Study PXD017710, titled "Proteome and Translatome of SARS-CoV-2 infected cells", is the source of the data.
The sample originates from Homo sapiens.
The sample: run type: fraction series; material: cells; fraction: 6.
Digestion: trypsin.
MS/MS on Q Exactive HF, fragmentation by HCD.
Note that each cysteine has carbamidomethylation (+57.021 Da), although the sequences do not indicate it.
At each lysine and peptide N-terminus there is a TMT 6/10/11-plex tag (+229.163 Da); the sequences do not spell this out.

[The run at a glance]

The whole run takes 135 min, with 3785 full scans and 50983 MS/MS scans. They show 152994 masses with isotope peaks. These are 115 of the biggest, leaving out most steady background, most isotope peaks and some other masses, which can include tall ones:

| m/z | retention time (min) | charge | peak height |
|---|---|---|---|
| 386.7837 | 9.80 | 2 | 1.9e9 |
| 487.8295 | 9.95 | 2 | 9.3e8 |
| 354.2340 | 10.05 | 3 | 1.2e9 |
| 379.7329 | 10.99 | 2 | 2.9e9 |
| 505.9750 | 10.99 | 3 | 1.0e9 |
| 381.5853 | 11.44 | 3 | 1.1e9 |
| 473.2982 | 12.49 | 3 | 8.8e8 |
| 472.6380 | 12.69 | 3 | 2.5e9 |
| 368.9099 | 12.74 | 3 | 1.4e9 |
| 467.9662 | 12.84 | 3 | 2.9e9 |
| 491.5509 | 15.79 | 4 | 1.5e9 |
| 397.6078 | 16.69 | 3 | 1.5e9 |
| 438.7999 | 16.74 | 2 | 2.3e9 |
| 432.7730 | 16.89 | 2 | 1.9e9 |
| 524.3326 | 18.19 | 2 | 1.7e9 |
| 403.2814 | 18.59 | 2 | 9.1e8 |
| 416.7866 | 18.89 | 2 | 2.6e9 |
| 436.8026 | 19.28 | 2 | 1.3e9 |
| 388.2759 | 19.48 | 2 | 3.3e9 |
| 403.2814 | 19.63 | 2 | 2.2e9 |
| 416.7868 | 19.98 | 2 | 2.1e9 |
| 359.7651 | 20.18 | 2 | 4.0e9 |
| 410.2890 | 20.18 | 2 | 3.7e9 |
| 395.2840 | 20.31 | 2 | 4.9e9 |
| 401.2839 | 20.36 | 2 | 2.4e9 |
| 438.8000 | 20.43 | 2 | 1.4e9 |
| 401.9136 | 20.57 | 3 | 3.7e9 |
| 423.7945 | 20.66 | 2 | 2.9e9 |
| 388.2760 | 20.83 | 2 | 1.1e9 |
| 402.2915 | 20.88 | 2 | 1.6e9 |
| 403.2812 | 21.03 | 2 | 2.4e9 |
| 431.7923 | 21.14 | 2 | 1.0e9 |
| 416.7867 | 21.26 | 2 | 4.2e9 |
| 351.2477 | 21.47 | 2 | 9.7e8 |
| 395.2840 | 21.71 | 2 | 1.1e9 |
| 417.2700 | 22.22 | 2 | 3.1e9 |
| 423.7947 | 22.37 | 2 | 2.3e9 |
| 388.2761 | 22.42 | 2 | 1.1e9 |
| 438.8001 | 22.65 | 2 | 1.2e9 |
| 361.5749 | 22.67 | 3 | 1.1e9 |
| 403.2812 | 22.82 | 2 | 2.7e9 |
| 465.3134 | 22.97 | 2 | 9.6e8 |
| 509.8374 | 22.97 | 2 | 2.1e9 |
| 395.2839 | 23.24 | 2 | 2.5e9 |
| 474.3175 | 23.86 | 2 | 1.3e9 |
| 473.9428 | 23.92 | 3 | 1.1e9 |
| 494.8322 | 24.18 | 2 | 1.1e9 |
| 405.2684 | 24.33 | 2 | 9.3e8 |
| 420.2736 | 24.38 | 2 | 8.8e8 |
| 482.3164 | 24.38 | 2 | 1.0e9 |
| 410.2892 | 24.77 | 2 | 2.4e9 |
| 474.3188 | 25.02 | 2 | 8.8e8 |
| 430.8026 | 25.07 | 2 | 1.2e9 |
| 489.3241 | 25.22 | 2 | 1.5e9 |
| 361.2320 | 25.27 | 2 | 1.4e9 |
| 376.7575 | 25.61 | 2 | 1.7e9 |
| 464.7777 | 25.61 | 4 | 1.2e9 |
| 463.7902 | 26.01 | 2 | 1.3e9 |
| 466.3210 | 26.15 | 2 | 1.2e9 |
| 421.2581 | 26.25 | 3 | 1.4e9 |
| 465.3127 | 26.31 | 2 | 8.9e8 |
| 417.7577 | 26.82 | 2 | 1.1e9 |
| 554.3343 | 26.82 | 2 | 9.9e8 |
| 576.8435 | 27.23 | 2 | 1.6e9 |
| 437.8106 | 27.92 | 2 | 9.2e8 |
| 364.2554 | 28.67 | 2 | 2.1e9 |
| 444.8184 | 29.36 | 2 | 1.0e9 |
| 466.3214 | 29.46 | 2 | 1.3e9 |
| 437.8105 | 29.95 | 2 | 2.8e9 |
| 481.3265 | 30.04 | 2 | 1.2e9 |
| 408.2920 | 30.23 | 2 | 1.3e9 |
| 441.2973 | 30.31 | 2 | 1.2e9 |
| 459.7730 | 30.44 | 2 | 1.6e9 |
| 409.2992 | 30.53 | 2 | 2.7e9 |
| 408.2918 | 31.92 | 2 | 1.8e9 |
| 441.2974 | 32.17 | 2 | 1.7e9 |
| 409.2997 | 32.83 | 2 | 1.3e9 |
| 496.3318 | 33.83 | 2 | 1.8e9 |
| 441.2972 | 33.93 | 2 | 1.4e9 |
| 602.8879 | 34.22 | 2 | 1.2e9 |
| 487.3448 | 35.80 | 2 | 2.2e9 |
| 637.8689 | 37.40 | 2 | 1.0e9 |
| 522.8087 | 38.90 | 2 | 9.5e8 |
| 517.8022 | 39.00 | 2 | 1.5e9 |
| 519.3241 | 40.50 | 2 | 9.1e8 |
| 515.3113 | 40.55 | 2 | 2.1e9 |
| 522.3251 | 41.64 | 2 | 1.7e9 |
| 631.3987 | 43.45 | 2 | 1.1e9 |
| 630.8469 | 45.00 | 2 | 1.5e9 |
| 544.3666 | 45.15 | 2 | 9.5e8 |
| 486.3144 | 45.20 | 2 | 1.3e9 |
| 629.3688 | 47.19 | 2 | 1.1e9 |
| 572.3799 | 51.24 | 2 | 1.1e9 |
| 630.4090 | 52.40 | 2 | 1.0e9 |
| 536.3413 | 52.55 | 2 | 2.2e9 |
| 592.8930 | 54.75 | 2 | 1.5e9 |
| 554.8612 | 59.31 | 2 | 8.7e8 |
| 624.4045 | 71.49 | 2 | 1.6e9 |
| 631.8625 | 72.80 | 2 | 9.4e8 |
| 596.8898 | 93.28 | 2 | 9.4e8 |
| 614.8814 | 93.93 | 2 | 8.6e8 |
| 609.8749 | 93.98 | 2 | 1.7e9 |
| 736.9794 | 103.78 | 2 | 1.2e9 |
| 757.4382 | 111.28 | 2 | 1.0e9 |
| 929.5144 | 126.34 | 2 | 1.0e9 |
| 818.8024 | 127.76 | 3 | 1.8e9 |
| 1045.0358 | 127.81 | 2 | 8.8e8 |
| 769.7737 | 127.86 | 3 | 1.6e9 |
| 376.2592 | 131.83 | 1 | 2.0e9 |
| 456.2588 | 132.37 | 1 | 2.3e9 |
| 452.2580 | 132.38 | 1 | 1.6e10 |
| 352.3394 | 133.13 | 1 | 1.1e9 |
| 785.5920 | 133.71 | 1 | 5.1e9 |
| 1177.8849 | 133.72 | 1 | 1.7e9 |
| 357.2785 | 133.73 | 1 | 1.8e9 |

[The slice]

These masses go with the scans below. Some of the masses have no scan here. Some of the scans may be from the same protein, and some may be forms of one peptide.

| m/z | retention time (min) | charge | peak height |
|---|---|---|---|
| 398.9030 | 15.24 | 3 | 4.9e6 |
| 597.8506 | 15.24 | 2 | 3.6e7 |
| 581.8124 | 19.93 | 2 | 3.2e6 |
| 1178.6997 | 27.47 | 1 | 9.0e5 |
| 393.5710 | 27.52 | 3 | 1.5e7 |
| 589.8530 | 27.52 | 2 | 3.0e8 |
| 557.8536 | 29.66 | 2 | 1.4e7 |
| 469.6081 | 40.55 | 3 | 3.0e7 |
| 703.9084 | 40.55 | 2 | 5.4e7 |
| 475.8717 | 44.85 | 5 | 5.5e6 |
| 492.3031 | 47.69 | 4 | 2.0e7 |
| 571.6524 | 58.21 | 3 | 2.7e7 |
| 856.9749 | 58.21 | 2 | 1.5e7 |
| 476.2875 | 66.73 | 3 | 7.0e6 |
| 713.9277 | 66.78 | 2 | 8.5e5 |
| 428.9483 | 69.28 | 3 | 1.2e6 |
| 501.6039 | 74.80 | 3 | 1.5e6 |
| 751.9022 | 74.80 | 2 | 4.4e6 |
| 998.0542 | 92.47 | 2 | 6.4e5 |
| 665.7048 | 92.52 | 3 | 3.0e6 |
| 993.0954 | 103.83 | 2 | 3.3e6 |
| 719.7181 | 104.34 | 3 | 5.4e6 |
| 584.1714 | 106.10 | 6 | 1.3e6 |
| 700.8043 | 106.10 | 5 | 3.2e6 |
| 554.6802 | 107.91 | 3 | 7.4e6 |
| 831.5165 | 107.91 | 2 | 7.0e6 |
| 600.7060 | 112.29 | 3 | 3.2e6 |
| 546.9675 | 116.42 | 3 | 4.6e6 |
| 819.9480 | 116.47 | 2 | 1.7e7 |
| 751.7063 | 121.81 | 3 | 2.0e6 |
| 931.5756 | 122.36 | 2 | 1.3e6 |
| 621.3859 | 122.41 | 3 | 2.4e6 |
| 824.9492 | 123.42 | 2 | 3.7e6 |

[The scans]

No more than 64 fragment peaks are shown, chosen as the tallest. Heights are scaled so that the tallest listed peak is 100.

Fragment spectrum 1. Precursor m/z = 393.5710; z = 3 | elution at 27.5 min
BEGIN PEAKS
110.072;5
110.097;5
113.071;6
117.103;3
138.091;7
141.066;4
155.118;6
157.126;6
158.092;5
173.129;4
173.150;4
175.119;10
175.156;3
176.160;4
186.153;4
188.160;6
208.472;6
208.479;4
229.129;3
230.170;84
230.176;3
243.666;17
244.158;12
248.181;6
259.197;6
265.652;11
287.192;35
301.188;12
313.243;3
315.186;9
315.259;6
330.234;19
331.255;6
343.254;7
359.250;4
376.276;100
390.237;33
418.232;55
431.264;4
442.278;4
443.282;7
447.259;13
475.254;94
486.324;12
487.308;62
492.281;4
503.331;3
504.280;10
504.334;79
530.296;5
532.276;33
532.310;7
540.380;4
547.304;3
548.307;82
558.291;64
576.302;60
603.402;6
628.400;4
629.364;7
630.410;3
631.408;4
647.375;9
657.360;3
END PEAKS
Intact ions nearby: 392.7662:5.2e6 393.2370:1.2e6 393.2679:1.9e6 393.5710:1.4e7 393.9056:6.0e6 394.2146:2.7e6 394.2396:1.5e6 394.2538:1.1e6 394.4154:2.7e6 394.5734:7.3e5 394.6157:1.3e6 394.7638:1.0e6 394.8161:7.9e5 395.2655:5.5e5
Matched peaks: y1 +K at 376.276, y2 +Q at 504.334, y3 +V at 603.402, b1 +G at 287.192, b2 +M at 418.232, b3 +G at 475.254, b4 +T at 576.302, y1-NH3 at 359.250, y2-H2O at 486.324, y2-NH3 at 487.308, y2-NH3 2+ at 244.158, b4-H2O at 558.291, b5-H2O at 657.360, a1 at 259.197, a2 at 390.237, a3 at 447.259, a4 at 548.307, cleaved tag at 230.170
Best candidate: GMGTVQK
Confidence: confident, 99%
From: Large ribosomal subunit protein eL21 (RPL21, P46778)

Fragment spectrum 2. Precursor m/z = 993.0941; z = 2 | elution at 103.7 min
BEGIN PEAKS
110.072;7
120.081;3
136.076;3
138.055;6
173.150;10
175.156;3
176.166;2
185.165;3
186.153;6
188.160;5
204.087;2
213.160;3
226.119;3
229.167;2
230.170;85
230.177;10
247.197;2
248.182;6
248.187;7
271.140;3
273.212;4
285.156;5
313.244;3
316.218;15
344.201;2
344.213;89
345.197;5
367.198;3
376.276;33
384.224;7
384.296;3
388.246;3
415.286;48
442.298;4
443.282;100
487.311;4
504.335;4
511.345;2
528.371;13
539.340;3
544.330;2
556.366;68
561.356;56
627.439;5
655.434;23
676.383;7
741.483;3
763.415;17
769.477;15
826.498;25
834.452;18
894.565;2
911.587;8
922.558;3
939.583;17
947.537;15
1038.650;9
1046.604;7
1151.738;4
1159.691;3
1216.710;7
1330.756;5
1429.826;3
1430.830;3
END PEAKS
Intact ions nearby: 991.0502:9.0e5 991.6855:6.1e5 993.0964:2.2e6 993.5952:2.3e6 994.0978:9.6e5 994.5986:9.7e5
Matched peaks: y1 +K at 376.276, y2 +Q at 504.335, y3 +G at 561.356, y4 +D at 676.383, y5 +S at 763.415, y6 +A at 834.452, y7 +L at 947.537, y8 +V at 1046.604, y9 +L at 1159.691, y10 +G at 1216.710, y11 +N at 1330.756, y12 +V at 1429.826, b1 +N at 344.213, b2 +V at 443.282, b3 +I at 556.366, b4 +V at 655.434, b5 +N at 769.477, b6 +G at 826.498, b7 +L at 939.583, b8 +V at 1038.650, b9 +L at 1151.738, y2-NH3 at 487.311, y3-NH3 at 544.330, b3-NH3 at 539.340, b7-NH3 at 922.558, a1 at 316.218, a2 at 415.286, a3 at 528.371, a4 at 627.439, a5 at 741.483, a7 at 911.587, int(VI-CO) at 185.165, int(VI) at 213.160, int(VNG) at 271.140, int(NGL) at 285.156, int(IVNG) at 384.224, cleaved tag at 230.170, y12 iso1 at 1430.830
Best candidate: NVIVNGLVLASDGQK
Confidence: confident, 99%
From: Isoleucine--tRNA ligase, cytoplasmic (IARS1, P41252)

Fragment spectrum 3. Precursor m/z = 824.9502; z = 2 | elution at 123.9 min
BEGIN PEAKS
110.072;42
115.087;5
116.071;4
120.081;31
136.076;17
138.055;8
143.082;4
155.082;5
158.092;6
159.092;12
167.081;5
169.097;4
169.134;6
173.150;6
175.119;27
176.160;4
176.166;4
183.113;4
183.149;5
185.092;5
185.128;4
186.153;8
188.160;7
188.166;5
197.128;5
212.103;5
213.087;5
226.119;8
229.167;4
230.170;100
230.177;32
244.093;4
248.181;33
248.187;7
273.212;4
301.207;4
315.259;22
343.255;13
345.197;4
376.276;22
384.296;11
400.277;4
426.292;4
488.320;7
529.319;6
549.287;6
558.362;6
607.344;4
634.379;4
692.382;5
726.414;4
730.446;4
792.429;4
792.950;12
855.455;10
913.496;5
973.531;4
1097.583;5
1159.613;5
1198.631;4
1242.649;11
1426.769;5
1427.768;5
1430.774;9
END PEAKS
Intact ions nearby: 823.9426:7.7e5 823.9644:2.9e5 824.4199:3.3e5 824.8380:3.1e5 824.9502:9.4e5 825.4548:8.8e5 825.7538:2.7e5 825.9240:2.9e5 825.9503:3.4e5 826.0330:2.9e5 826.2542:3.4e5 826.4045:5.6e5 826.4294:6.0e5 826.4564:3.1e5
Matched peaks: y1 +R at 175.119, y4 +TLV at 488.320, y6 +LE at 730.446, y8 +NE at 973.531, y9 +W at 1159.613, b1 +I at 343.255, y1-NH3 at 158.092, y10-CH4SO at 1242.649, b2-CH4SO at 426.292, b4-CH4SO at 726.414, b5-CH4SO at 855.455, b7-CH4SO at 1097.583, b8-CH4SO at 1198.631, a1 at 315.259, parent-CH4SO 2+ at 792.950, Imm-W at 159.092, cleaved tag at 230.170
Best candidate: IM(+15.99)WNELETLVR
Confidence: confident, 99%
From: Integrator complex subunit 13 (INTS13, Q9NVM9)

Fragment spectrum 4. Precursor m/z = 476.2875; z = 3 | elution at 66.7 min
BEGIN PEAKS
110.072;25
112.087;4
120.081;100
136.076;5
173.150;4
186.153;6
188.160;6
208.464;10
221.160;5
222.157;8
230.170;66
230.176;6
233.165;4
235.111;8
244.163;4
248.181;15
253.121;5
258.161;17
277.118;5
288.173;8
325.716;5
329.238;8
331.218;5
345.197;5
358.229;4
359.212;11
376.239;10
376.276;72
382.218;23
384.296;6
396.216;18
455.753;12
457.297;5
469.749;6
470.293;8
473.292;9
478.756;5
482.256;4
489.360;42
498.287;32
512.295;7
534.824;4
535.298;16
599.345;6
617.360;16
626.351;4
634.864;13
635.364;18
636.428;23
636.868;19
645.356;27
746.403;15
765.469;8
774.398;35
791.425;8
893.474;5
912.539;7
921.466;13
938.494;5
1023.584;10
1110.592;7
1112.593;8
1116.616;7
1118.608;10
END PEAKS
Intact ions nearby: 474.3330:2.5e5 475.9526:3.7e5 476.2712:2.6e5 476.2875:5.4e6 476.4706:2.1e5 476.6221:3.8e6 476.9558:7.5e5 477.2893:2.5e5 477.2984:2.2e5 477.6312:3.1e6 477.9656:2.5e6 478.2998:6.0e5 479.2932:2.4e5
Matched peaks: y1 +K at 376.276, y2 +L at 489.360, y3 +F at 636.428, y4 +E at 765.469, y5 +F at 912.539, y6 2+ +R at 534.824, b1 +E at 359.212, b2 2+ +R at 258.161, b4 +FE at 791.425, b4 2+ at 396.216, b5 +F at 938.494, b5 2+ at 469.749, b2-NH3 at 498.287, b3-NH3 at 645.356, b4-NH3 at 774.398, b5-NH3 at 921.466, a1 at 331.218, int(FE) at 277.118, Imm-R-NH3 at 112.087, Imm-F at 120.081, cleaved tag at 230.170
Best candidate: ERFEFLK
Confidence: confident, 99%
From: Cytoplasmic aconitate hydratase (ACO1, P21399)

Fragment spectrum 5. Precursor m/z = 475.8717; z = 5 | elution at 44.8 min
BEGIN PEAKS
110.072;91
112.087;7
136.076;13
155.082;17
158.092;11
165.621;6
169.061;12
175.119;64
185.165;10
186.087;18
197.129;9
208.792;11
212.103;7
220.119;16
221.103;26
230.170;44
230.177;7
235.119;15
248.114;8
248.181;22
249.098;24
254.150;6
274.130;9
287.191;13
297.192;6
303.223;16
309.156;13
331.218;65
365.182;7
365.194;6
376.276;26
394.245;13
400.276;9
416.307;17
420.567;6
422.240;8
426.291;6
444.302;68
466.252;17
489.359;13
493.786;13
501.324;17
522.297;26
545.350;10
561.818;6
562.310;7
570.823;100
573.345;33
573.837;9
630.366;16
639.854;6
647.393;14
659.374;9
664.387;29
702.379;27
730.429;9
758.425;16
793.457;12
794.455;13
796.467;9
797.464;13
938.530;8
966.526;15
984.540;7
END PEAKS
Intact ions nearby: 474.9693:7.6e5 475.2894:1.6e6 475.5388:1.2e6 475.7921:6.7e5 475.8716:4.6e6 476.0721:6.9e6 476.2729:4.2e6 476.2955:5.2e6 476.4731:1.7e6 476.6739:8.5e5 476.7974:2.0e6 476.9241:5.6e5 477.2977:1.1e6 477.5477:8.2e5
Matched peaks: y1 +R at 175.119, y4 +PGH at 466.252, y9 2+ at 493.786, y10 2+ +G at 522.297, y11 2+ +P at 570.823, y18 2+ at 966.526, b1 +T at 331.218, b2 +L at 444.302, b3 +E at 573.345, b4 +G at 630.366, b5 +Q at 758.425, y1-NH3 at 158.092, y6-NH3 at 702.379, y11-NH3 2+ at 562.310, b2-H2O at 426.291, a1 at 303.223, a2 at 416.307, a3 at 545.350, a5 at 730.429, int(PG) at 155.082, int(GQ) at 186.087, int(GPG) at 212.103, int(HP) at 235.119, int(PGPG) at 309.156, int(VQH) at 365.194, int(PGPGI) at 422.240, Imm-H at 110.072, Imm-R-NH3 at 112.087, cleaved tag at 230.170
Best candidate: TLEGQLVQHPGPGIPRPGHR
Confidence: confident, 99%
From: Unconventional myosin-XVIIIa (MYO18A, Q92614)

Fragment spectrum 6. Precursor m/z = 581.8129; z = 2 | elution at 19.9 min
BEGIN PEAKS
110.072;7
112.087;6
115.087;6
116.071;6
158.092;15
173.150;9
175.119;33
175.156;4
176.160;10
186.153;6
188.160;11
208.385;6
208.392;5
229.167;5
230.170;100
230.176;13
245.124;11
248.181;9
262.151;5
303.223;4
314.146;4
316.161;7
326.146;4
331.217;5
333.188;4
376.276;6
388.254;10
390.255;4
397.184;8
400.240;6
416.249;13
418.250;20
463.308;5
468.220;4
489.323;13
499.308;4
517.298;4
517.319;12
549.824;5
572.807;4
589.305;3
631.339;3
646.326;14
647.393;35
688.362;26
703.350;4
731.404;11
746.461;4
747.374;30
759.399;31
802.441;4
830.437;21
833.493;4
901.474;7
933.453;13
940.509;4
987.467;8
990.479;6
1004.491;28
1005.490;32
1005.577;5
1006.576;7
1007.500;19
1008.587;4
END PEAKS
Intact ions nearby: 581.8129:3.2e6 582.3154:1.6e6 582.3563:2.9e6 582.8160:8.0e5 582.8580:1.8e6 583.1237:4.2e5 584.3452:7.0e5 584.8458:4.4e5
Matched peaks: y1 +R at 175.119, y2 +S at 262.151, y3 +A at 333.188, y7 at 589.305, y8 +G at 646.326, y9 +T at 747.374, b1 +W at 416.249, b2 +T at 517.298, b4 +GG at 631.339, b5 +G at 688.362, b6 +A at 759.399, b7 +A at 830.437, b8 +A at 901.474, y1-NH3 at 158.092, y2-NH3 at 245.124, y3-NH3 at 316.161, a1 at 388.254, a6 at 731.404, a7 at 802.441, parent-H2O 2+ at 572.807, Imm-R-NH3 at 112.087, cleaved tag at 230.170
Best candidate: WTGGGAAASR
Confidence: confident, 99%
From: Protease 1 (P15636, Achromobacter lyticus), a common contaminant

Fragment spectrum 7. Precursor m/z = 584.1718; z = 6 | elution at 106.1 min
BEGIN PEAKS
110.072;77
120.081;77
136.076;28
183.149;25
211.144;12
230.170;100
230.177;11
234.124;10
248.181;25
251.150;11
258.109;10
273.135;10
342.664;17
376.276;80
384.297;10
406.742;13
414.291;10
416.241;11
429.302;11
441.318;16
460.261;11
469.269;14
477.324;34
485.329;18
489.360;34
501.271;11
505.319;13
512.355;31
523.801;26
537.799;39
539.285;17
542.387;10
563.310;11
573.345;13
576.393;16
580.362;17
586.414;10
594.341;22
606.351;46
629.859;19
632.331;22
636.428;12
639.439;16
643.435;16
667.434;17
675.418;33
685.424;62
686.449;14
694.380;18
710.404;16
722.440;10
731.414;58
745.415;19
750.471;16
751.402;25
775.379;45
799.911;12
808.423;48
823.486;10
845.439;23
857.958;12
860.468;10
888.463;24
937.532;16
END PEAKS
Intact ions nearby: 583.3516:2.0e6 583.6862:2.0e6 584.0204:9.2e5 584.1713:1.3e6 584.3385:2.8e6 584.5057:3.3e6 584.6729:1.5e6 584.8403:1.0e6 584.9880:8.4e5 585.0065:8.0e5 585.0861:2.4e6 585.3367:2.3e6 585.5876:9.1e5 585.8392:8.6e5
Matched peaks: y1 +K at 376.276, y2 +E at 505.319, y4 +PE at 731.414, y6 2+ +AK at 580.362, y8 2+ +PL at 685.424, b2 +TE at 460.261, b3 +L at 573.345, b4 +H at 710.404, b5 +L at 823.486, b6 +N at 937.532, b6 2+ at 469.269, b7 2+ +H at 537.799, b8 2+ +L at 594.341, b9 2+ +A at 629.859, b10 2+ +E at 694.380, b11 2+ +N at 751.402, b11 3+ at 501.271, b12 2+ +N at 808.423, b12 3+ at 539.285, b13 2+ +V at 857.958, b12-NH3 2+ at 799.911, int(PL-CO) at 183.149, int(PL) at 211.144, int(LH) at 251.150, int(AK) at 429.302, int(LAK) at 542.387, int(PLAK) at 639.439, Imm-H at 110.072, Imm-F at 120.081, cleaved tag at 230.170
Best candidate: TELHLNHLAENNVFGIVPLAKPEEK
Confidence: confident, 99%
From: Unconventional myosin-XVIIIa (MYO18A, Q92614)

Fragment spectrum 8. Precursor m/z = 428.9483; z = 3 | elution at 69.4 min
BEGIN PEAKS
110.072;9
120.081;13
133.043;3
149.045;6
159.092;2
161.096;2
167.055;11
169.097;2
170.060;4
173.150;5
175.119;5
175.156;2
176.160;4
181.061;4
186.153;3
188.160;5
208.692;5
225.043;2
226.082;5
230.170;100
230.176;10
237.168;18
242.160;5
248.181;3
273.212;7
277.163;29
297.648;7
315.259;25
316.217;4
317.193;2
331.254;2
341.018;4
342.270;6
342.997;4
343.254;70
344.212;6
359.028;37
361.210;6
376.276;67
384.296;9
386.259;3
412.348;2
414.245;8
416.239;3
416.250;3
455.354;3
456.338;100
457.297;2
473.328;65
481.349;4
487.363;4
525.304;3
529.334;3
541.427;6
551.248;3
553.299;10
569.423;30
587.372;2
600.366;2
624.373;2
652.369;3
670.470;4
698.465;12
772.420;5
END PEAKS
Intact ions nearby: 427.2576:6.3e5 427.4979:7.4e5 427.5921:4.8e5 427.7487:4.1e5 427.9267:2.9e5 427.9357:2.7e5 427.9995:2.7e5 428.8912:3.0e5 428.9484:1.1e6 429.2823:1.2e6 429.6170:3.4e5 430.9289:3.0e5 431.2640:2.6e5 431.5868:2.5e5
Matched peaks: y1 +K at 376.276, y2 +P at 473.328, y2 2+ at 237.168, y3 +N at 587.372, b1 +L at 343.254, b2 +L at 456.338, b3 +L at 569.423, b4 +E at 698.465, a1 at 315.259, a3 at 541.427, a4 at 670.470, cleaved tag at 230.170
Best candidate: LLLENPK
Confidence: leaning, 75%
Next best: ILIENPK - doubtful, 20%
From: Isoleucine--tRNA ligase, cytoplasmic (IARS1, P41252) (or a close relative)

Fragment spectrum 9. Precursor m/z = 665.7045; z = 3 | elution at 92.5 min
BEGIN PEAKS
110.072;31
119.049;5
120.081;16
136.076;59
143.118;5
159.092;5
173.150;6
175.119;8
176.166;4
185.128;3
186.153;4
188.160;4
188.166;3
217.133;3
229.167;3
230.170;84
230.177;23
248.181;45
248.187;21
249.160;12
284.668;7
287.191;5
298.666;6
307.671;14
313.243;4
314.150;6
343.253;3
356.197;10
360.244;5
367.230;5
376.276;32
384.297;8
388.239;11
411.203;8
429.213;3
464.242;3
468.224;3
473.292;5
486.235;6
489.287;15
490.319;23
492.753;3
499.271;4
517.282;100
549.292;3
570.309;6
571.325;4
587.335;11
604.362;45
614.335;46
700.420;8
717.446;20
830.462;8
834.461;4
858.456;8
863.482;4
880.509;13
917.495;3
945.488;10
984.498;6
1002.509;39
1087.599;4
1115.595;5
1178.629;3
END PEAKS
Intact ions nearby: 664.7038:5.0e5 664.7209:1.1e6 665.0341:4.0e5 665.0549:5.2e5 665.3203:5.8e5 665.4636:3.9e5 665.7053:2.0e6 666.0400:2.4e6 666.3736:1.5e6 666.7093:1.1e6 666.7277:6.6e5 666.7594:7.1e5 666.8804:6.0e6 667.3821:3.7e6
Matched peaks: y1 +K at 376.276, y2 +N at 490.319, y3 +N at 604.362, y4 +L at 717.446, y5 +Y at 880.509, y13 3+ at 570.309, b1 +G at 287.191, b2 +T at 388.239, b3 +E at 517.282, b4 +P at 614.335, b6 +PF at 858.456, b7 +S at 945.488, b8 +G at 1002.509, b9 +I at 1115.595, y2-NH3 at 473.292, y3-NH3 at 587.335, y4-NH3 at 700.420, y5-NH3 at 863.482, b3-H2O at 499.271, b8-H2O at 984.498, a2 at 360.244, a3 at 489.287, a6 at 830.462, a7 at 917.495, a9 at 1087.599, int(PPFS) at 429.213, int(PPFSG) at 486.235, Imm-F at 120.081, Imm-Y at 136.076, cleaved tag at 230.170
Best candidate: GTEPPFSGIYLNNK
Confidence: confident, 99%
From: Methionine-R-sulfoxide reductase B2, mitochondrial (MSRB2, Q9Y3D2)

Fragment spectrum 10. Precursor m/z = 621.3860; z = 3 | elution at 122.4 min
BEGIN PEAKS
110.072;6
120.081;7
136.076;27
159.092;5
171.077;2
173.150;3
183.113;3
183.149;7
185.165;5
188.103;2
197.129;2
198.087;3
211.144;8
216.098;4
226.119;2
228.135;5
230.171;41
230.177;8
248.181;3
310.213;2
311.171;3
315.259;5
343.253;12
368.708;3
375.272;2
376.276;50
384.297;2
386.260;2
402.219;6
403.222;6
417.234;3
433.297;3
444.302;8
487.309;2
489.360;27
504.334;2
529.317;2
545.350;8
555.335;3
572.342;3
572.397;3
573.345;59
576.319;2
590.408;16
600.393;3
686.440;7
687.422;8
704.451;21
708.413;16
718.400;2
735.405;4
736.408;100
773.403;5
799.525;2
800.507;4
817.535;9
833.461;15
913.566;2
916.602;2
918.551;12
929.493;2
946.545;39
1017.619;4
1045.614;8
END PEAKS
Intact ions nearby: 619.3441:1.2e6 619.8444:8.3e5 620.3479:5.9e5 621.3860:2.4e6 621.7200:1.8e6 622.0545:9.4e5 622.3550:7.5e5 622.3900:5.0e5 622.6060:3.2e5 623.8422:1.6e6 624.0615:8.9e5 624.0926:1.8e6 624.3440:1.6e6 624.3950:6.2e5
Matched peaks: y1 +K at 376.276, y2 +L at 489.360, y3 +T at 590.408, y4 +N at 704.451, y5 +I at 817.535, y6 +V at 916.602, b1 +L at 343.253, b2 +T at 444.302, b3 +E at 573.345, b4 +Y at 736.408, b5 +P at 833.461, b6 +L at 946.545, b7 +V at 1045.614, y3-H2O at 572.397, y4-H2O at 686.440, y4-NH3 at 687.422, y5-H2O at 799.525, y5-NH3 at 800.507, b3-H2O at 555.335, b4-H2O at 718.400, a1 at 315.259, a3 at 545.350, a4 at 708.413, a6 at 918.551, a7 at 1017.619, int(PL-CO) at 183.149, int(NT-CO) at 188.103, int(NT-H2O) at 198.087, int(PL) at 211.144, int(NT) at 216.098, int(IN) at 228.135, int(PLV) at 310.213, Imm-Y at 136.076, cleaved tag at 230.171
Best candidate: LTEYPLVINTLK
Confidence: confident, 99%
From: Protein C-mannosyl-transferase DPY19L1 (DPY19L1, Q2PZI1)

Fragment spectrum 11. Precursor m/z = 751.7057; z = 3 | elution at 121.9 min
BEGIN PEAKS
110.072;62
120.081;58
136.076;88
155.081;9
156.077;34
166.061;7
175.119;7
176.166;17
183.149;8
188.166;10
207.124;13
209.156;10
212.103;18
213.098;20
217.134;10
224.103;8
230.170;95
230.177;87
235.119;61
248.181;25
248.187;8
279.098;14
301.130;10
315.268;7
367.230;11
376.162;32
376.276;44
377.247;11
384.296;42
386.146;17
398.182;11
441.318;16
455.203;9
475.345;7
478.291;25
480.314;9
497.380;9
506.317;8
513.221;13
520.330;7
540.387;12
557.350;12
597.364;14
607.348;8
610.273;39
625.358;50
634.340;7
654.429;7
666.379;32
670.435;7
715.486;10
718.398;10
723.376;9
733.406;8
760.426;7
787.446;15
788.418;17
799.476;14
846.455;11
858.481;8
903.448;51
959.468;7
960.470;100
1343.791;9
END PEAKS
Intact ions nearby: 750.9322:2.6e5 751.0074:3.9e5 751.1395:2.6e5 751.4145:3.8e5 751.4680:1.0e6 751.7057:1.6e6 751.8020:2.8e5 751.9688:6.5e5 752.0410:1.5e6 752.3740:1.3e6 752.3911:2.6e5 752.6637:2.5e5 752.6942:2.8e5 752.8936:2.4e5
Matched peaks: y1 +H at 156.077, y2 +G at 213.098, y3 +Y at 376.162, y4 +H at 513.221, y5 +P at 610.273, b2 +FT at 478.291, b3 +F at 625.358, b4 +Y at 788.418, b5 +D at 903.448, b6 +G at 960.470, b3-H2O at 607.348, a3 at 597.364, a4 at 760.426, int(GP) at 155.081, int(PH-CO) at 207.124, int(PH) at 235.119, int(YD) at 279.098, int(HY) at 301.130, int(PHY) at 398.182, int(PHYG) at 455.203, Imm-H at 110.072, Imm-F at 120.081, Imm-Y at 136.076, cleaved tag at 230.170
Best candidate: FTFYDGPPFATGLPHYGH
Confidence: confident, 99%
From: Isoleucine--tRNA ligase, cytoplasmic (IARS1, P41252)

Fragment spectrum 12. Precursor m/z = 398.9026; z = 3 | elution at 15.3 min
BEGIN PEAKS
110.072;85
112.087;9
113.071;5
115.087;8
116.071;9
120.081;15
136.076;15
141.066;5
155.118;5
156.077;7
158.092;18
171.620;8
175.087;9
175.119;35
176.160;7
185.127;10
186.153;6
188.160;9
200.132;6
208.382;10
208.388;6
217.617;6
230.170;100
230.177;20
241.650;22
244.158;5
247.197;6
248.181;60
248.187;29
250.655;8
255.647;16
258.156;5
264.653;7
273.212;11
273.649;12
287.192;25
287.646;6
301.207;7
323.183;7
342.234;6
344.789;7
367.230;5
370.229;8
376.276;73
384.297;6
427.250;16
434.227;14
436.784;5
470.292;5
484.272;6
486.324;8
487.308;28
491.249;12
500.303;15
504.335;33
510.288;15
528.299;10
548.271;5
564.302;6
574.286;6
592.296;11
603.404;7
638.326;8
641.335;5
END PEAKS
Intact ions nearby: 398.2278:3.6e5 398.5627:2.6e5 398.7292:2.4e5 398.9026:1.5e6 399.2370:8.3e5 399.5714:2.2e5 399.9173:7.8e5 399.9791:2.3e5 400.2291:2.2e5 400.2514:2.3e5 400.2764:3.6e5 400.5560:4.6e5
Relative to scan 1, this peptide measures about 15.99 Da heavier. The peaks in common include scan 1's b1, y1, y2 and y3. Shifted by that mass: that scan's b2 to 434.227, b3 to 491.249, b4 to 592.296.
Matched peaks: y1 +K at 376.276, y2 +Q at 504.335, y3 +V at 603.404, b1 +G at 287.192, b2 +M(+15.99) at 434.227, b3 +G at 491.249, b4 +T at 592.296, y2-H2O at 486.324, y2-NH3 at 487.308, y2-NH3 2+ at 244.158, b2-CH4SO at 370.229, b3-CH4SO at 427.250, b4-CH4SO at 528.299, b4-H2O at 574.286, a4 at 564.302, cleaved tag at 230.170
Best candidate: GM(+15.99)GTVQK
Confidence: confident, 99%
From: Large ribosomal subunit protein eL21 (RPL21, P46778)

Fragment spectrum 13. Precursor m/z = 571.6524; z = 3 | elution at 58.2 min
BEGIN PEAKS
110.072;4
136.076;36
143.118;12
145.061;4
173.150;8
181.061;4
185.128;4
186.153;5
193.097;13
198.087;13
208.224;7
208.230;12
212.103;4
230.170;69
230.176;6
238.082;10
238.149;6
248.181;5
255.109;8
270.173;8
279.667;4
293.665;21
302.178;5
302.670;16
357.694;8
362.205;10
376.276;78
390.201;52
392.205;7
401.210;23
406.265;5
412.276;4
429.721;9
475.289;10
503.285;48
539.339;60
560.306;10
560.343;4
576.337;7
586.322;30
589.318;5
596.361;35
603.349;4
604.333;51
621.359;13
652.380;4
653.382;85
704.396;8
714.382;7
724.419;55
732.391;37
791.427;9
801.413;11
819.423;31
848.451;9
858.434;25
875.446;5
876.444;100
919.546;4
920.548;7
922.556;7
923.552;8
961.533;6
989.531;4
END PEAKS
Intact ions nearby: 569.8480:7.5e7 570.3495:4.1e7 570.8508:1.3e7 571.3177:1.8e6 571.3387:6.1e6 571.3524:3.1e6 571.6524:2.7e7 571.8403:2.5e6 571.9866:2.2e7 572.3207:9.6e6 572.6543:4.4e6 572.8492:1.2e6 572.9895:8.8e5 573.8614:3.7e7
Matched peaks: y1 +K at 376.276, y2 +Y at 539.339, y2 2+ at 270.173, y3 +G at 596.361, y4 +G at 653.382, y5 +A at 724.419, b1 +C at 390.201, b2 +L at 503.285, b3 +T at 604.333, b4 +Q at 732.391, b5 +S at 819.423, b6 +G at 876.444, b7 +I at 989.531, b3-H2O at 586.322, b4-H2O at 714.382, b5-H2O at 801.413, b6-H2O at 858.434, a1 at 362.205, a2 at 475.289, a3 at 576.337, a4 at 704.396, a5 at 791.427, a6 at 848.451, a7 at 961.533, int(SG) at 145.061, int(IA) at 185.128, Imm-Y at 136.076, cleaved tag at 230.170
Best candidate: CLTQSGIAGGYK
Confidence: confident, 99%
From: Sorcin (SRI, P30626)

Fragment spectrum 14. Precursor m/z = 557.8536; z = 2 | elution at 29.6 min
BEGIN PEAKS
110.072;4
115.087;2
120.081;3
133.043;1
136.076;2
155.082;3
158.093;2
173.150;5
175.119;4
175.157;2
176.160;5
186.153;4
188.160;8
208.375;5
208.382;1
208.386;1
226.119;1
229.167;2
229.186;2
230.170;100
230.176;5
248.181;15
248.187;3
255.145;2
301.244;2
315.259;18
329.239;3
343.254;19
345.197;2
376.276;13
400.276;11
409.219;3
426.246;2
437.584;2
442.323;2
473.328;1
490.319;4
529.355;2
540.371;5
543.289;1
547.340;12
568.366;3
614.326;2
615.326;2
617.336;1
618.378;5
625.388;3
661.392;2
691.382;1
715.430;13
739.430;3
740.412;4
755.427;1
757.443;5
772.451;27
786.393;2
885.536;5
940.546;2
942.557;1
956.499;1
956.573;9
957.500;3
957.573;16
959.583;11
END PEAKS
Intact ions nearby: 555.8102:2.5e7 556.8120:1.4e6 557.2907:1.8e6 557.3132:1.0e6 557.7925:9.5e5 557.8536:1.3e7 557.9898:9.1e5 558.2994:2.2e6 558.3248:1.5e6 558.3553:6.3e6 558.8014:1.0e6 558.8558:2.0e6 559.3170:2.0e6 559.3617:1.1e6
Matched peaks: y1 +K at 376.276, y2 +N at 490.319, y3 +G at 547.340, y4 +A at 618.378, y5 +P at 715.430, y6 +G at 772.451, b1 +L at 343.254, b2 +G at 400.276, b4 +PA at 568.366, b5 +G at 625.388, b6 +N at 739.430, y6-NH3 at 755.427, a1 at 315.259, a4 at 540.371, int(GPA) at 226.119, cleaved tag at 230.170
Best candidate: LGPAGNK
Confidence: confident, 99%
From: Protein kinase C alpha type (PRKCA, P17252)

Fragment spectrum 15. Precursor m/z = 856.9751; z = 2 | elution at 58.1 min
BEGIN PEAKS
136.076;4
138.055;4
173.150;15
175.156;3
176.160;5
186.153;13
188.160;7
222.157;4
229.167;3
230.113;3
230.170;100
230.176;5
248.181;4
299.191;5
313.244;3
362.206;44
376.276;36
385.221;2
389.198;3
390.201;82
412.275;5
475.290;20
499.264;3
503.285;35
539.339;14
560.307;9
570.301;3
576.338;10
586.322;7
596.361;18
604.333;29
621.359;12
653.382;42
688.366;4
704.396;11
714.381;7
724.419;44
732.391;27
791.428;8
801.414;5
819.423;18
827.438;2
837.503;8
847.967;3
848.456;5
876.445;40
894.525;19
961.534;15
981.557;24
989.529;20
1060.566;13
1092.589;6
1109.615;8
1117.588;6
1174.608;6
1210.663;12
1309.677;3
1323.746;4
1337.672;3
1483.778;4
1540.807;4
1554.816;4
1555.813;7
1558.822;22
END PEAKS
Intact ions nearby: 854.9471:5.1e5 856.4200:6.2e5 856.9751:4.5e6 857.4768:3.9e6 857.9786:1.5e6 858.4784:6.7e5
Same neutral mass as scan 13, in a different charge state and at about the same time. The peaks in common include that scan's b5, b6, b7, y1, y2, y3, y4 and y5.
Matched peaks: y1 +K at 376.276, y2 +Y at 539.339, y3 +G at 596.361, y4 +G at 653.382, y5 +A at 724.419, y6 +I at 837.503, y7 +G at 894.525, y8 +S at 981.557, y9 +Q at 1109.615, y10 +T at 1210.663, y11 +L at 1323.746, b1 +C at 390.201, b2 +L at 503.285, b3 +T at 604.333, b4 +Q at 732.391, b5 +S at 819.423, b6 +G at 876.445, b7 +I at 989.529, b8 +A at 1060.566, b9 +G at 1117.588, b10 +G at 1174.608, b11 +Y at 1337.672, y9-NH3 at 1092.589, b3-H2O at 586.322, b4-H2O at 714.381, b5-H2O at 801.414, a1 at 362.206, a2 at 475.290, a3 at 576.338, a4 at 704.396, a5 at 791.428, a7 at 961.534, a11 at 1309.677, parent-H2O 2+ at 847.967, parent-NH3 2+ at 848.456, int(TQ) at 230.113, Imm-Y at 136.076, cleaved tag at 230.170
Best candidate: CLTQSGIAGGYK
Confidence: confident, 99%
From: Sorcin (SRI, P30626)

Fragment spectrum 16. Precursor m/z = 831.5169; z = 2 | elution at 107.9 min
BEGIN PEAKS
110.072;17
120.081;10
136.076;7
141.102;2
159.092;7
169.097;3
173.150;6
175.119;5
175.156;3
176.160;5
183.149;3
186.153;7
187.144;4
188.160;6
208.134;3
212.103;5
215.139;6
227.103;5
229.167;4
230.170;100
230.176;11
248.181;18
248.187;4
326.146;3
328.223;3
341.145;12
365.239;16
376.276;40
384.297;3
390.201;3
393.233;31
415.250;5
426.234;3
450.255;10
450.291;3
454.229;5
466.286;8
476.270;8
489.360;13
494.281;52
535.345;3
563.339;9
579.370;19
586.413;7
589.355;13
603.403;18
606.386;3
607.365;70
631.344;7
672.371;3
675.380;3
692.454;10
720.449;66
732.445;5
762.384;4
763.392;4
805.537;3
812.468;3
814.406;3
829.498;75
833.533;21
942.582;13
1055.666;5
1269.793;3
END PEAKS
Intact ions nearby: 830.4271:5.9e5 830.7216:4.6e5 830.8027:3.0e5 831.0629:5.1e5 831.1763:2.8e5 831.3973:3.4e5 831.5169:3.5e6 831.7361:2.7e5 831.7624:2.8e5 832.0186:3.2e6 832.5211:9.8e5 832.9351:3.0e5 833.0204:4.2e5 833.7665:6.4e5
Matched peaks: y1 +K at 376.276, y2 +L at 489.360, y3 +N at 603.403, y4 +E at 732.445, y5 +P at 829.498, y5 2+ at 415.250, y6 +I at 942.582, y7 +I at 1055.666, y9 +TI at 1269.793, b1 +Y at 393.233, b2 +T at 494.281, b3 +I at 607.365, b4 +I at 720.449, b5 +I at 833.533, y5-NH3 at 812.468, b2-H2O at 476.270, b3-H2O at 589.355, a1 at 365.239, a2 at 466.286, a3 at 579.370, a4 at 692.454, a5 at 805.537, int(TI-CO) at 187.144, int(TI) at 215.139, int(PE) at 227.103, int(TII) at 328.223, int(PEN) at 341.145, int(IPEN) at 454.229, Imm-Y at 136.076, cleaved tag at 230.170
Best candidate: YTIIIPENLK
Confidence: confident, 99%
From: Cytoplasmic aconitate hydratase (ACO1, P21399)

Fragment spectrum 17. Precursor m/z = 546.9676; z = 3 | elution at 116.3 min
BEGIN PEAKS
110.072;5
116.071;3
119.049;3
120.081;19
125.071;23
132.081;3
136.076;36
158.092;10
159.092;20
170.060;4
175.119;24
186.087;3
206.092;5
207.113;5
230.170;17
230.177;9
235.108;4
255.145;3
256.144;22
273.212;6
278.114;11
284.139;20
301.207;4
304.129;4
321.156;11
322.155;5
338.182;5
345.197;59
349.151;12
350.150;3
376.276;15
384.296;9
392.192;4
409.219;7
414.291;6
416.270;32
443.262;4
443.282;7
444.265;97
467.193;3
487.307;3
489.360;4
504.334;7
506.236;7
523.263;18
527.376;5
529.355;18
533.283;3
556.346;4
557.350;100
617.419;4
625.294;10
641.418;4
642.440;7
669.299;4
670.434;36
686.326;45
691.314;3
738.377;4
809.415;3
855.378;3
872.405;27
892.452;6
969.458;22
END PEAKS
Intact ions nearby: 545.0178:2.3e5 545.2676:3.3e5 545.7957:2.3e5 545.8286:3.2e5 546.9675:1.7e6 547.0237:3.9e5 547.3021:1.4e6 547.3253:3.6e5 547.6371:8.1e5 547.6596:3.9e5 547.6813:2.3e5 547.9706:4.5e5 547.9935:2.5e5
Matched peaks: y1 +R at 175.119, y2 +Y at 338.182, y3 +A at 409.219, y4 +N at 523.263, y5 +Y at 686.326, y6 +W at 872.405, y7 +P at 969.458, b1 +D at 345.197, b2 +V at 444.265, b3 +L at 557.350, b4 +L at 670.434, y1-NH3 at 158.092, y2-NH3 at 321.156, y3-NH3 at 392.192, y4-NH3 at 506.236, y5-NH3 at 669.299, y6-NH3 at 855.378, a2 at 416.270, a3 at 529.355, a4 at 642.440, int(NA) at 186.087, int(AY-CO) at 207.113, int(AY) at 235.108, int(PW-CO) at 256.144, int(YN) at 278.114, int(PW) at 284.139, int(WY-CO) at 322.155, int(YNA) at 349.151, int(WY) at 350.150, Imm-Y at 136.076, Imm-W at 159.092, cleaved tag at 230.170
Best candidate: DVLLPWYNAYR
Confidence: confident, 99%
From: Isoleucine--tRNA ligase, cytoplasmic (IARS1, P41252)

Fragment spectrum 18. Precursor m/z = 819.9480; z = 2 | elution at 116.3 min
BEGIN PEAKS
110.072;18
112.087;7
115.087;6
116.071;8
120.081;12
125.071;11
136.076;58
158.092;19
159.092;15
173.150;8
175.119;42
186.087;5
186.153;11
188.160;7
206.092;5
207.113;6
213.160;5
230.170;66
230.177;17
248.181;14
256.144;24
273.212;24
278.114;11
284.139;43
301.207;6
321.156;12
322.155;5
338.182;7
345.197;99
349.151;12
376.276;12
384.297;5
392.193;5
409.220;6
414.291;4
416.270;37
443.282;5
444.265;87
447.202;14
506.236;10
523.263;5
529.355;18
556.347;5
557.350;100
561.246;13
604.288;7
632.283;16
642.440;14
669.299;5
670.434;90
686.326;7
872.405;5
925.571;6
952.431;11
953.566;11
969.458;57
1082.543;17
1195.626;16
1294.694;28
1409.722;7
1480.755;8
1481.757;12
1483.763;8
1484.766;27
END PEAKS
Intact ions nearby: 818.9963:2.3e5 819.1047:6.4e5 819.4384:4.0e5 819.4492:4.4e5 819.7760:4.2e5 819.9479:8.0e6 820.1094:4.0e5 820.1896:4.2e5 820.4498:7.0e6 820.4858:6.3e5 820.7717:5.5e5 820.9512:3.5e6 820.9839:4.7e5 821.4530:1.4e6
The same neutral mass as scan 17, at another charge and at about the same time. Shared peaks include that scan's b4, y1, y2, y3, y4, y5, y6 and y7.
Matched peaks: y1 +R at 175.119, y2 +Y at 338.182, y3 +A at 409.220, y4 +N at 523.263, y5 +Y at 686.326, y6 +W at 872.405, y7 +P at 969.458, y8 +L at 1082.543, y9 +L at 1195.626, y10 +V at 1294.694, b1 +D at 345.197, b2 +V at 444.265, b3 +L at 557.350, b4 +L at 670.434, b6 +PW at 953.566, y1-NH3 at 158.092, y2-NH3 at 321.156, y3-NH3 at 392.193, y4-NH3 at 506.236, y5-NH3 at 669.299, y7-NH3 at 952.431, a2 at 416.270, a3 at 529.355, a4 at 642.440, a6 at 925.571, int(NA) at 186.087, int(VL) at 213.160, int(PW-CO) at 256.144, int(YN) at 278.114, int(PW) at 284.139, int(YNA) at 349.151, int(PWY) at 447.202, int(PWYN) at 561.246, int(PWYNA) at 632.283, Imm-R-NH3 at 112.087, Imm-Y at 136.076, Imm-W at 159.092, cleaved tag at 230.170
Best candidate: DVLLPWYNAYR
Confidence: confident, 99%
From: Isoleucine--tRNA ligase, cytoplasmic (IARS1, P41252)

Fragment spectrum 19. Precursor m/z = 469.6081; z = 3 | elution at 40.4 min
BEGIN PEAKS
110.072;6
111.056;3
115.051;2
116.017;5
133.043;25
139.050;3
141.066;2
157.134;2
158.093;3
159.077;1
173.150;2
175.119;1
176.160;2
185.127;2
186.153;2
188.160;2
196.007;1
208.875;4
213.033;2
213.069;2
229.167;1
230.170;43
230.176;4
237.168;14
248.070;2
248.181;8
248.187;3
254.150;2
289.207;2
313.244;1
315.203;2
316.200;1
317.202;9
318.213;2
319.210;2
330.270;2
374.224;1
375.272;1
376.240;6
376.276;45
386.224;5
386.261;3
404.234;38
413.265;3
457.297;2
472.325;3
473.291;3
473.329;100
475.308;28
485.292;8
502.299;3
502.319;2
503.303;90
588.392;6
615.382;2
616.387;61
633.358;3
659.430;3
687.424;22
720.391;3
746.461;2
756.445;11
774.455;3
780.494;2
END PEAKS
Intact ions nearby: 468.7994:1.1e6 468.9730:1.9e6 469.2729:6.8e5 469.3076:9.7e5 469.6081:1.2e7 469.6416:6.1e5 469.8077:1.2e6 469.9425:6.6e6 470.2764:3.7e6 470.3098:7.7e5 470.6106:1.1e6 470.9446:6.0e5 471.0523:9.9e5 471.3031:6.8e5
Matched peaks: y1 +K at 376.276, y2 +P at 473.329, y2 2+ at 237.168, y3 +C at 633.358, y4 +S at 720.391, y7 2+ +VLA at 502.299, b1 +S at 317.202, b2 +S at 404.234, b3 +V at 503.303, b4 +L at 616.387, b5 +A at 687.424, b6 +S at 774.455, b2-H2O at 386.224, b3-H2O at 485.292, b6-H2O at 756.445, a1 at 289.207, a2 at 376.240, a3 at 475.308, a4 at 588.392, a5 at 659.430, a6 at 746.461, int(AS-H2O) at 141.066, int(LA-CO) at 157.134, int(AS) at 159.077, int(LA) at 185.127, int(SC) at 248.070, Imm-C(cam) at 133.043, cleaved tag at 230.170
Best candidate: SSVLASCPK
Confidence: confident, 99%
From: Transcription factor A, mitochondrial (TFAM, Q00059)

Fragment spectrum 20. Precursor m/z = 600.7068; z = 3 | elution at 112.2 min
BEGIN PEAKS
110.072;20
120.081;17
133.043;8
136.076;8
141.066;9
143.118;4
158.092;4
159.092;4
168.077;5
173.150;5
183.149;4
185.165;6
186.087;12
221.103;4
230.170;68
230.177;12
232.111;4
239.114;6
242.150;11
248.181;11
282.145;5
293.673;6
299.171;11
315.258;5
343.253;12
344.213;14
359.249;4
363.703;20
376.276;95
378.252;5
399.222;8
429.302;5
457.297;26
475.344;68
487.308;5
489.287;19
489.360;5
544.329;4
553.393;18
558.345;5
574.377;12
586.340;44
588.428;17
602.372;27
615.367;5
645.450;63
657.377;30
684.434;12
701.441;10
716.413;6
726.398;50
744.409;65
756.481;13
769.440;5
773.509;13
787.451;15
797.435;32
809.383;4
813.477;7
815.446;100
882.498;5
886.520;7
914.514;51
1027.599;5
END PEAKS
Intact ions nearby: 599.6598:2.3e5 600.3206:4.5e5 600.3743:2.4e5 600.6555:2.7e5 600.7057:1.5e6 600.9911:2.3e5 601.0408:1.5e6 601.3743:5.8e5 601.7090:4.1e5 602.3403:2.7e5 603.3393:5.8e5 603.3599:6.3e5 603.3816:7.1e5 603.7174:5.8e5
Matched peaks: y1 +K at 376.276, y2 +V at 475.344, y3 +L at 588.428, y4 +G at 645.450, y5 +Q at 773.509, b1 +N at 344.213, b2 +L at 457.297, b3 +E at 586.340, b4 +A at 657.377, b5 +S at 744.409, b6 +A at 815.446, b7 +V at 914.514, b8 +I at 1027.599, y1-NH3 at 359.249, y5-NH3 at 756.481, b5-H2O at 726.398, b6-H2O at 797.435, a2 at 429.302, a3 at 558.345, a5 at 716.413, a6 at 787.451, a7 at 886.520, int(QG-CO) at 158.092, int(QG) at 186.087, int(IQ) at 242.150, int(IQG) at 299.171, cleaved tag at 230.170
Best candidate: NLEASAVIQGLVK
Confidence: confident, 99%
From: WD repeat-containing protein 75 (WDR75, Q8IWA0)

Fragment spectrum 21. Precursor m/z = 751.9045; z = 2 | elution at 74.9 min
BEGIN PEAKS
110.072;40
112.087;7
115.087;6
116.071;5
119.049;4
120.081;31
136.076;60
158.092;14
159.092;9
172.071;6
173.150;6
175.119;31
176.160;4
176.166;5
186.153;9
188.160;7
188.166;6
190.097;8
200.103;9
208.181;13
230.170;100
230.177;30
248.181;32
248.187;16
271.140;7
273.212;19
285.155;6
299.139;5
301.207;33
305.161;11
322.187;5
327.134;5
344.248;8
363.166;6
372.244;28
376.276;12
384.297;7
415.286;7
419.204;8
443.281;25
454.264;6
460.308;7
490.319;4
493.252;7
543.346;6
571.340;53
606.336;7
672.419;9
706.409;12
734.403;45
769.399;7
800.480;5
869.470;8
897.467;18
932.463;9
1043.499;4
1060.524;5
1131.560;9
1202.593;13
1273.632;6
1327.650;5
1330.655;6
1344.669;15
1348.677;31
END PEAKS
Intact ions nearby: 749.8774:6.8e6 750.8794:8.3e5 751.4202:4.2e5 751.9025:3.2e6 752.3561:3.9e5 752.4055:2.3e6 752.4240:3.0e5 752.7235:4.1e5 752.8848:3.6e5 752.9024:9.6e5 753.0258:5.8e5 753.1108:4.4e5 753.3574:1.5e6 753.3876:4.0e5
Matched peaks: y1 +R at 175.119, y2 +F at 322.187, y4 +GN at 493.252, y5 +L at 606.336, y6 +Y at 769.399, y7 +Y at 932.463, y8 +Q at 1060.524, y9 +A at 1131.560, y10 +A at 1202.593, b1 +A at 301.207, b2 +A at 372.244, b3 +A at 443.281, b4 +Q at 571.340, b5 +Y at 734.403, b6 +Y at 897.467, y1-NH3 at 158.092, y2-NH3 at 305.161, y3-NH3 at 419.204, y8-NH3 at 1043.499, a1 at 273.212, a2 at 344.248, a3 at 415.286, a4 at 543.346, a5 at 706.409, a6 at 869.470, int(GN) at 172.071, int(AQ) at 200.103, int(AAQ) at 271.140, int(LGN) at 285.155, int(YY-CO) at 299.139, int(YY) at 327.134, int(AQY) at 363.166, Imm-R-NH3 at 112.087, Imm-F at 120.081, Imm-Y at 136.076, cleaved tag at 230.170
Best candidate: AAAQYYLGNFR
Confidence: confident, 99%
From: Tetratricopeptide repeat protein 4 (TTC4, O95801)

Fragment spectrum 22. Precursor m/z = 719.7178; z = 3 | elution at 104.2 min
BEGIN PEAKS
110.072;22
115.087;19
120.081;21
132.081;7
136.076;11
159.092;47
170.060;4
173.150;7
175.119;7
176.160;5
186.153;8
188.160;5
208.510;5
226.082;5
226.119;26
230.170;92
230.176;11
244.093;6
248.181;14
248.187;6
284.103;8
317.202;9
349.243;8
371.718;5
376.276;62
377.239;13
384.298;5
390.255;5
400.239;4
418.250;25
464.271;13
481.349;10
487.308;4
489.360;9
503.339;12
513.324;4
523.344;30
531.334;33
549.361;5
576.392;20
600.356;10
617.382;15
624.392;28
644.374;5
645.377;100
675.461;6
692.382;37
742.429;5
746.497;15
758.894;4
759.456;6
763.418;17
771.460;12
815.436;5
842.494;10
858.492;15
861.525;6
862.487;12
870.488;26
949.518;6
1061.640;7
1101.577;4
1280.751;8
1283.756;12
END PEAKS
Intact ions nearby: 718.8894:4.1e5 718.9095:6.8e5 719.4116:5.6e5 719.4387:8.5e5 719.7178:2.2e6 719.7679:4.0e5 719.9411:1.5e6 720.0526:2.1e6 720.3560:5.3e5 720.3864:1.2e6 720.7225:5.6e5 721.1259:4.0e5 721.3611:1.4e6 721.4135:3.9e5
Matched peaks: y1 +K at 376.276, y2 +F at 523.344, y3 +T at 624.392, y4 +F at 771.460, y5 +S at 858.492, y7 +NE at 1101.577, b1 +S at 317.202, b2 +T at 418.250, b3 +L at 531.334, b4 +N at 645.377, b5 +P at 742.429, b6 +Q at 870.488, b2-H2O at 400.239, b3-H2O at 513.324, a2 at 390.255, a3 at 503.339, a4 at 617.382, a6 at 842.494, int(NE-H2O) at 226.082, int(PQ) at 226.119, int(NE) at 244.093, Imm-F at 120.081, Imm-W at 159.092, cleaved tag at 230.170
Best candidate: STLNPQWNESFTFK
Confidence: confident, 99%
From: Protein kinase C alpha type (PRKCA, P17252)

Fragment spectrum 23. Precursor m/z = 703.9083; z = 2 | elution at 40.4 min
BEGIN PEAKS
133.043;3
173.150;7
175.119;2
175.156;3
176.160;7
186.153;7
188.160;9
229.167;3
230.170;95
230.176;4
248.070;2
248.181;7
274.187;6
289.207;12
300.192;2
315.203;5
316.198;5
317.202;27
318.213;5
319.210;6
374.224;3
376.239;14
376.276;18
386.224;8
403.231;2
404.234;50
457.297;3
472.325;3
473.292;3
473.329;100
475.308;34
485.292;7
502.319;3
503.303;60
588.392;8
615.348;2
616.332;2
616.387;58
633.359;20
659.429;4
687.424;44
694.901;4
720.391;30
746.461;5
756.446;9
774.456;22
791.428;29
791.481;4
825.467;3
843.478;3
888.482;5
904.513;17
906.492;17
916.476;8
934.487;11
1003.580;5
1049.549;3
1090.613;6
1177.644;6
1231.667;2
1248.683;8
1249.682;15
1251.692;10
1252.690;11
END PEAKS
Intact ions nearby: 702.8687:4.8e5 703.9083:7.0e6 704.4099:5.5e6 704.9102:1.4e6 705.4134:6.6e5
The same neutral mass as scan 19, in a different charge state and at about the same time. Recurring here: that scan's b3, b4, b5, b6, y1, y2, y3 and y4.
Matched peaks: y1 +K at 376.276, y2 +P at 473.329, y3 +C at 633.359, y4 +S at 720.391, y5 +A at 791.428, y6 +L at 904.513, y7 +V at 1003.580, y8 +S at 1090.613, b1 +S at 317.202, b2 +S at 404.234, b3 +V at 503.303, b4 +L at 616.387, b5 +A at 687.424, b6 +S at 774.456, b7 +C at 934.487, y3-H2O at 615.348, y3-NH3 at 616.332, b2-H2O at 386.224, b3-H2O at 485.292, b6-H2O at 756.446, b7-H2O at 916.476, a1 at 289.207, a2 at 376.239, a3 at 475.308, a4 at 588.392, a5 at 659.429, a6 at 746.461, a7 at 906.492, parent-H2O 2+ at 694.901, int(SC) at 248.070, int(SVL) at 300.192, Imm-C(cam) at 133.043, cleaved tag at 230.170
Best candidate: SSVLASCPK
Confidence: confident, 99%
From: Transcription factor A, mitochondrial (TFAM, Q00059)

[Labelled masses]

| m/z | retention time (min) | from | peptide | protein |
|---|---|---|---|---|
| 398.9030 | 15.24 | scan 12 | GM(+15.99)GTVQK | RPL21 |
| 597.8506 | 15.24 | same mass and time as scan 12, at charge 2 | GM(+15.99)GTVQK | RPL21 |
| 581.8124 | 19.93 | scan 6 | WTGGGAAASR | Protease 1 (P15636) of Achromobacter lyticus, a contaminant |
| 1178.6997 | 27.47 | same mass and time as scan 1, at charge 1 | GMGTVQK | RPL21 |
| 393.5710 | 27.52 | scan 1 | GMGTVQK | RPL21 |
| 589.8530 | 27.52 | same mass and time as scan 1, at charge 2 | GMGTVQK | RPL21 |
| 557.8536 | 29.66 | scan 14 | LGPAGNK | PRKCA |
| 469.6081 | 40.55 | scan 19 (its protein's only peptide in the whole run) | SSVLASCPK | TFAM (rests on one peptide) |
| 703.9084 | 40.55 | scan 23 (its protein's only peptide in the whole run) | SSVLASCPK | TFAM (rests on one peptide) |
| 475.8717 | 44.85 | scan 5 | TLEGQLVQHPGPGIPRPGHR | MYO18A |
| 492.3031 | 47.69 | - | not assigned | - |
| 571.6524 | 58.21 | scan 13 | CLTQSGIAGGYK | SRI |
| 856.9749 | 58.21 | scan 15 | CLTQSGIAGGYK | SRI |
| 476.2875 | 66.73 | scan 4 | ERFEFLK | ACO1 |
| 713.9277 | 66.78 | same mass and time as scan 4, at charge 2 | ERFEFLK | ACO1 |
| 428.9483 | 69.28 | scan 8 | LLLENPK (I or L uncertain) | IARS1 (or a close relative) |
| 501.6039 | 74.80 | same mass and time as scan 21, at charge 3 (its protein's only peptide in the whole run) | AAAQYYLGNFR | TTC4 (rests on one peptide) |
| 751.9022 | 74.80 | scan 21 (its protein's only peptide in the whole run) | AAAQYYLGNFR | TTC4 (rests on one peptide) |
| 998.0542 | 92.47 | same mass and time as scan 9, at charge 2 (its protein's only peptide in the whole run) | GTEPPFSGIYLNNK | MSRB2 (rests on one peptide) |
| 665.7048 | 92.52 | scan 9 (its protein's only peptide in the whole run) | GTEPPFSGIYLNNK | MSRB2 (rests on one peptide) |
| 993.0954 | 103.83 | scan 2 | NVIVNGLVLASDGQK | IARS1 |
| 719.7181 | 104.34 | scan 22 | STLNPQWNESFTFK | PRKCA |
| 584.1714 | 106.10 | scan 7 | TELHLNHLAENNVFGIVPLAKPEEK | MYO18A |
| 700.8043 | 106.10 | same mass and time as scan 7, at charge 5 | TELHLNHLAENNVFGIVPLAKPEEK | MYO18A |
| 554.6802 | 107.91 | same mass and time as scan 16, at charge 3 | YTIIIPENLK | ACO1 |
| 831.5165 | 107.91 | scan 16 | YTIIIPENLK | ACO1 |
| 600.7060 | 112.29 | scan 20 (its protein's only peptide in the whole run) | NLEASAVIQGLVK | WDR75 (rests on one peptide) |
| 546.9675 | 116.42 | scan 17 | DVLLPWYNAYR | IARS1 |
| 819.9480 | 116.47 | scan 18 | DVLLPWYNAYR | IARS1 |
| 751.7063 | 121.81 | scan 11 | FTFYDGPPFATGLPHYGH | IARS1 |
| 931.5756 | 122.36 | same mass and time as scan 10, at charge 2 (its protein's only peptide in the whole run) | LTEYPLVINTLK | DPY19L1 (rests on one peptide) |
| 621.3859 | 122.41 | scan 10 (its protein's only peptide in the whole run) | LTEYPLVINTLK | DPY19L1 (rests on one peptide) |
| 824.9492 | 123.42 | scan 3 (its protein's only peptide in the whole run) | IM(+15.99)WNELETLVR | INTS13 (rests on one peptide) |

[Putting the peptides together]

- Scans 2, 8, 11, 17 and 18: 4 peptides of Isoleucine--tRNA ligase, cytoplasmic (IARS1, P41252). These scans cover residues 41-58, 586-600, 651-661 and 1098-1104 of its 1262 residues. 1 of the peptides could also come from a close relative.
- Scans 4 and 16: 2 peptides of Cytoplasmic aconitate hydratase (ACO1, P21399). These scans cover residues 152-158 and 835-844 of its 889 residues.
- Scans 5 and 7: 2 peptides of Unconventional myosin-XVIIIa (MYO18A, Q92614). These scans cover residues 171-190 and 611-635 of its 2054 residues.
- Scans 14 and 22: 2 peptides of Protein kinase C alpha type (PRKCA, P17252). These scans cover residues 217-230 and 310-316 of its 672 residues.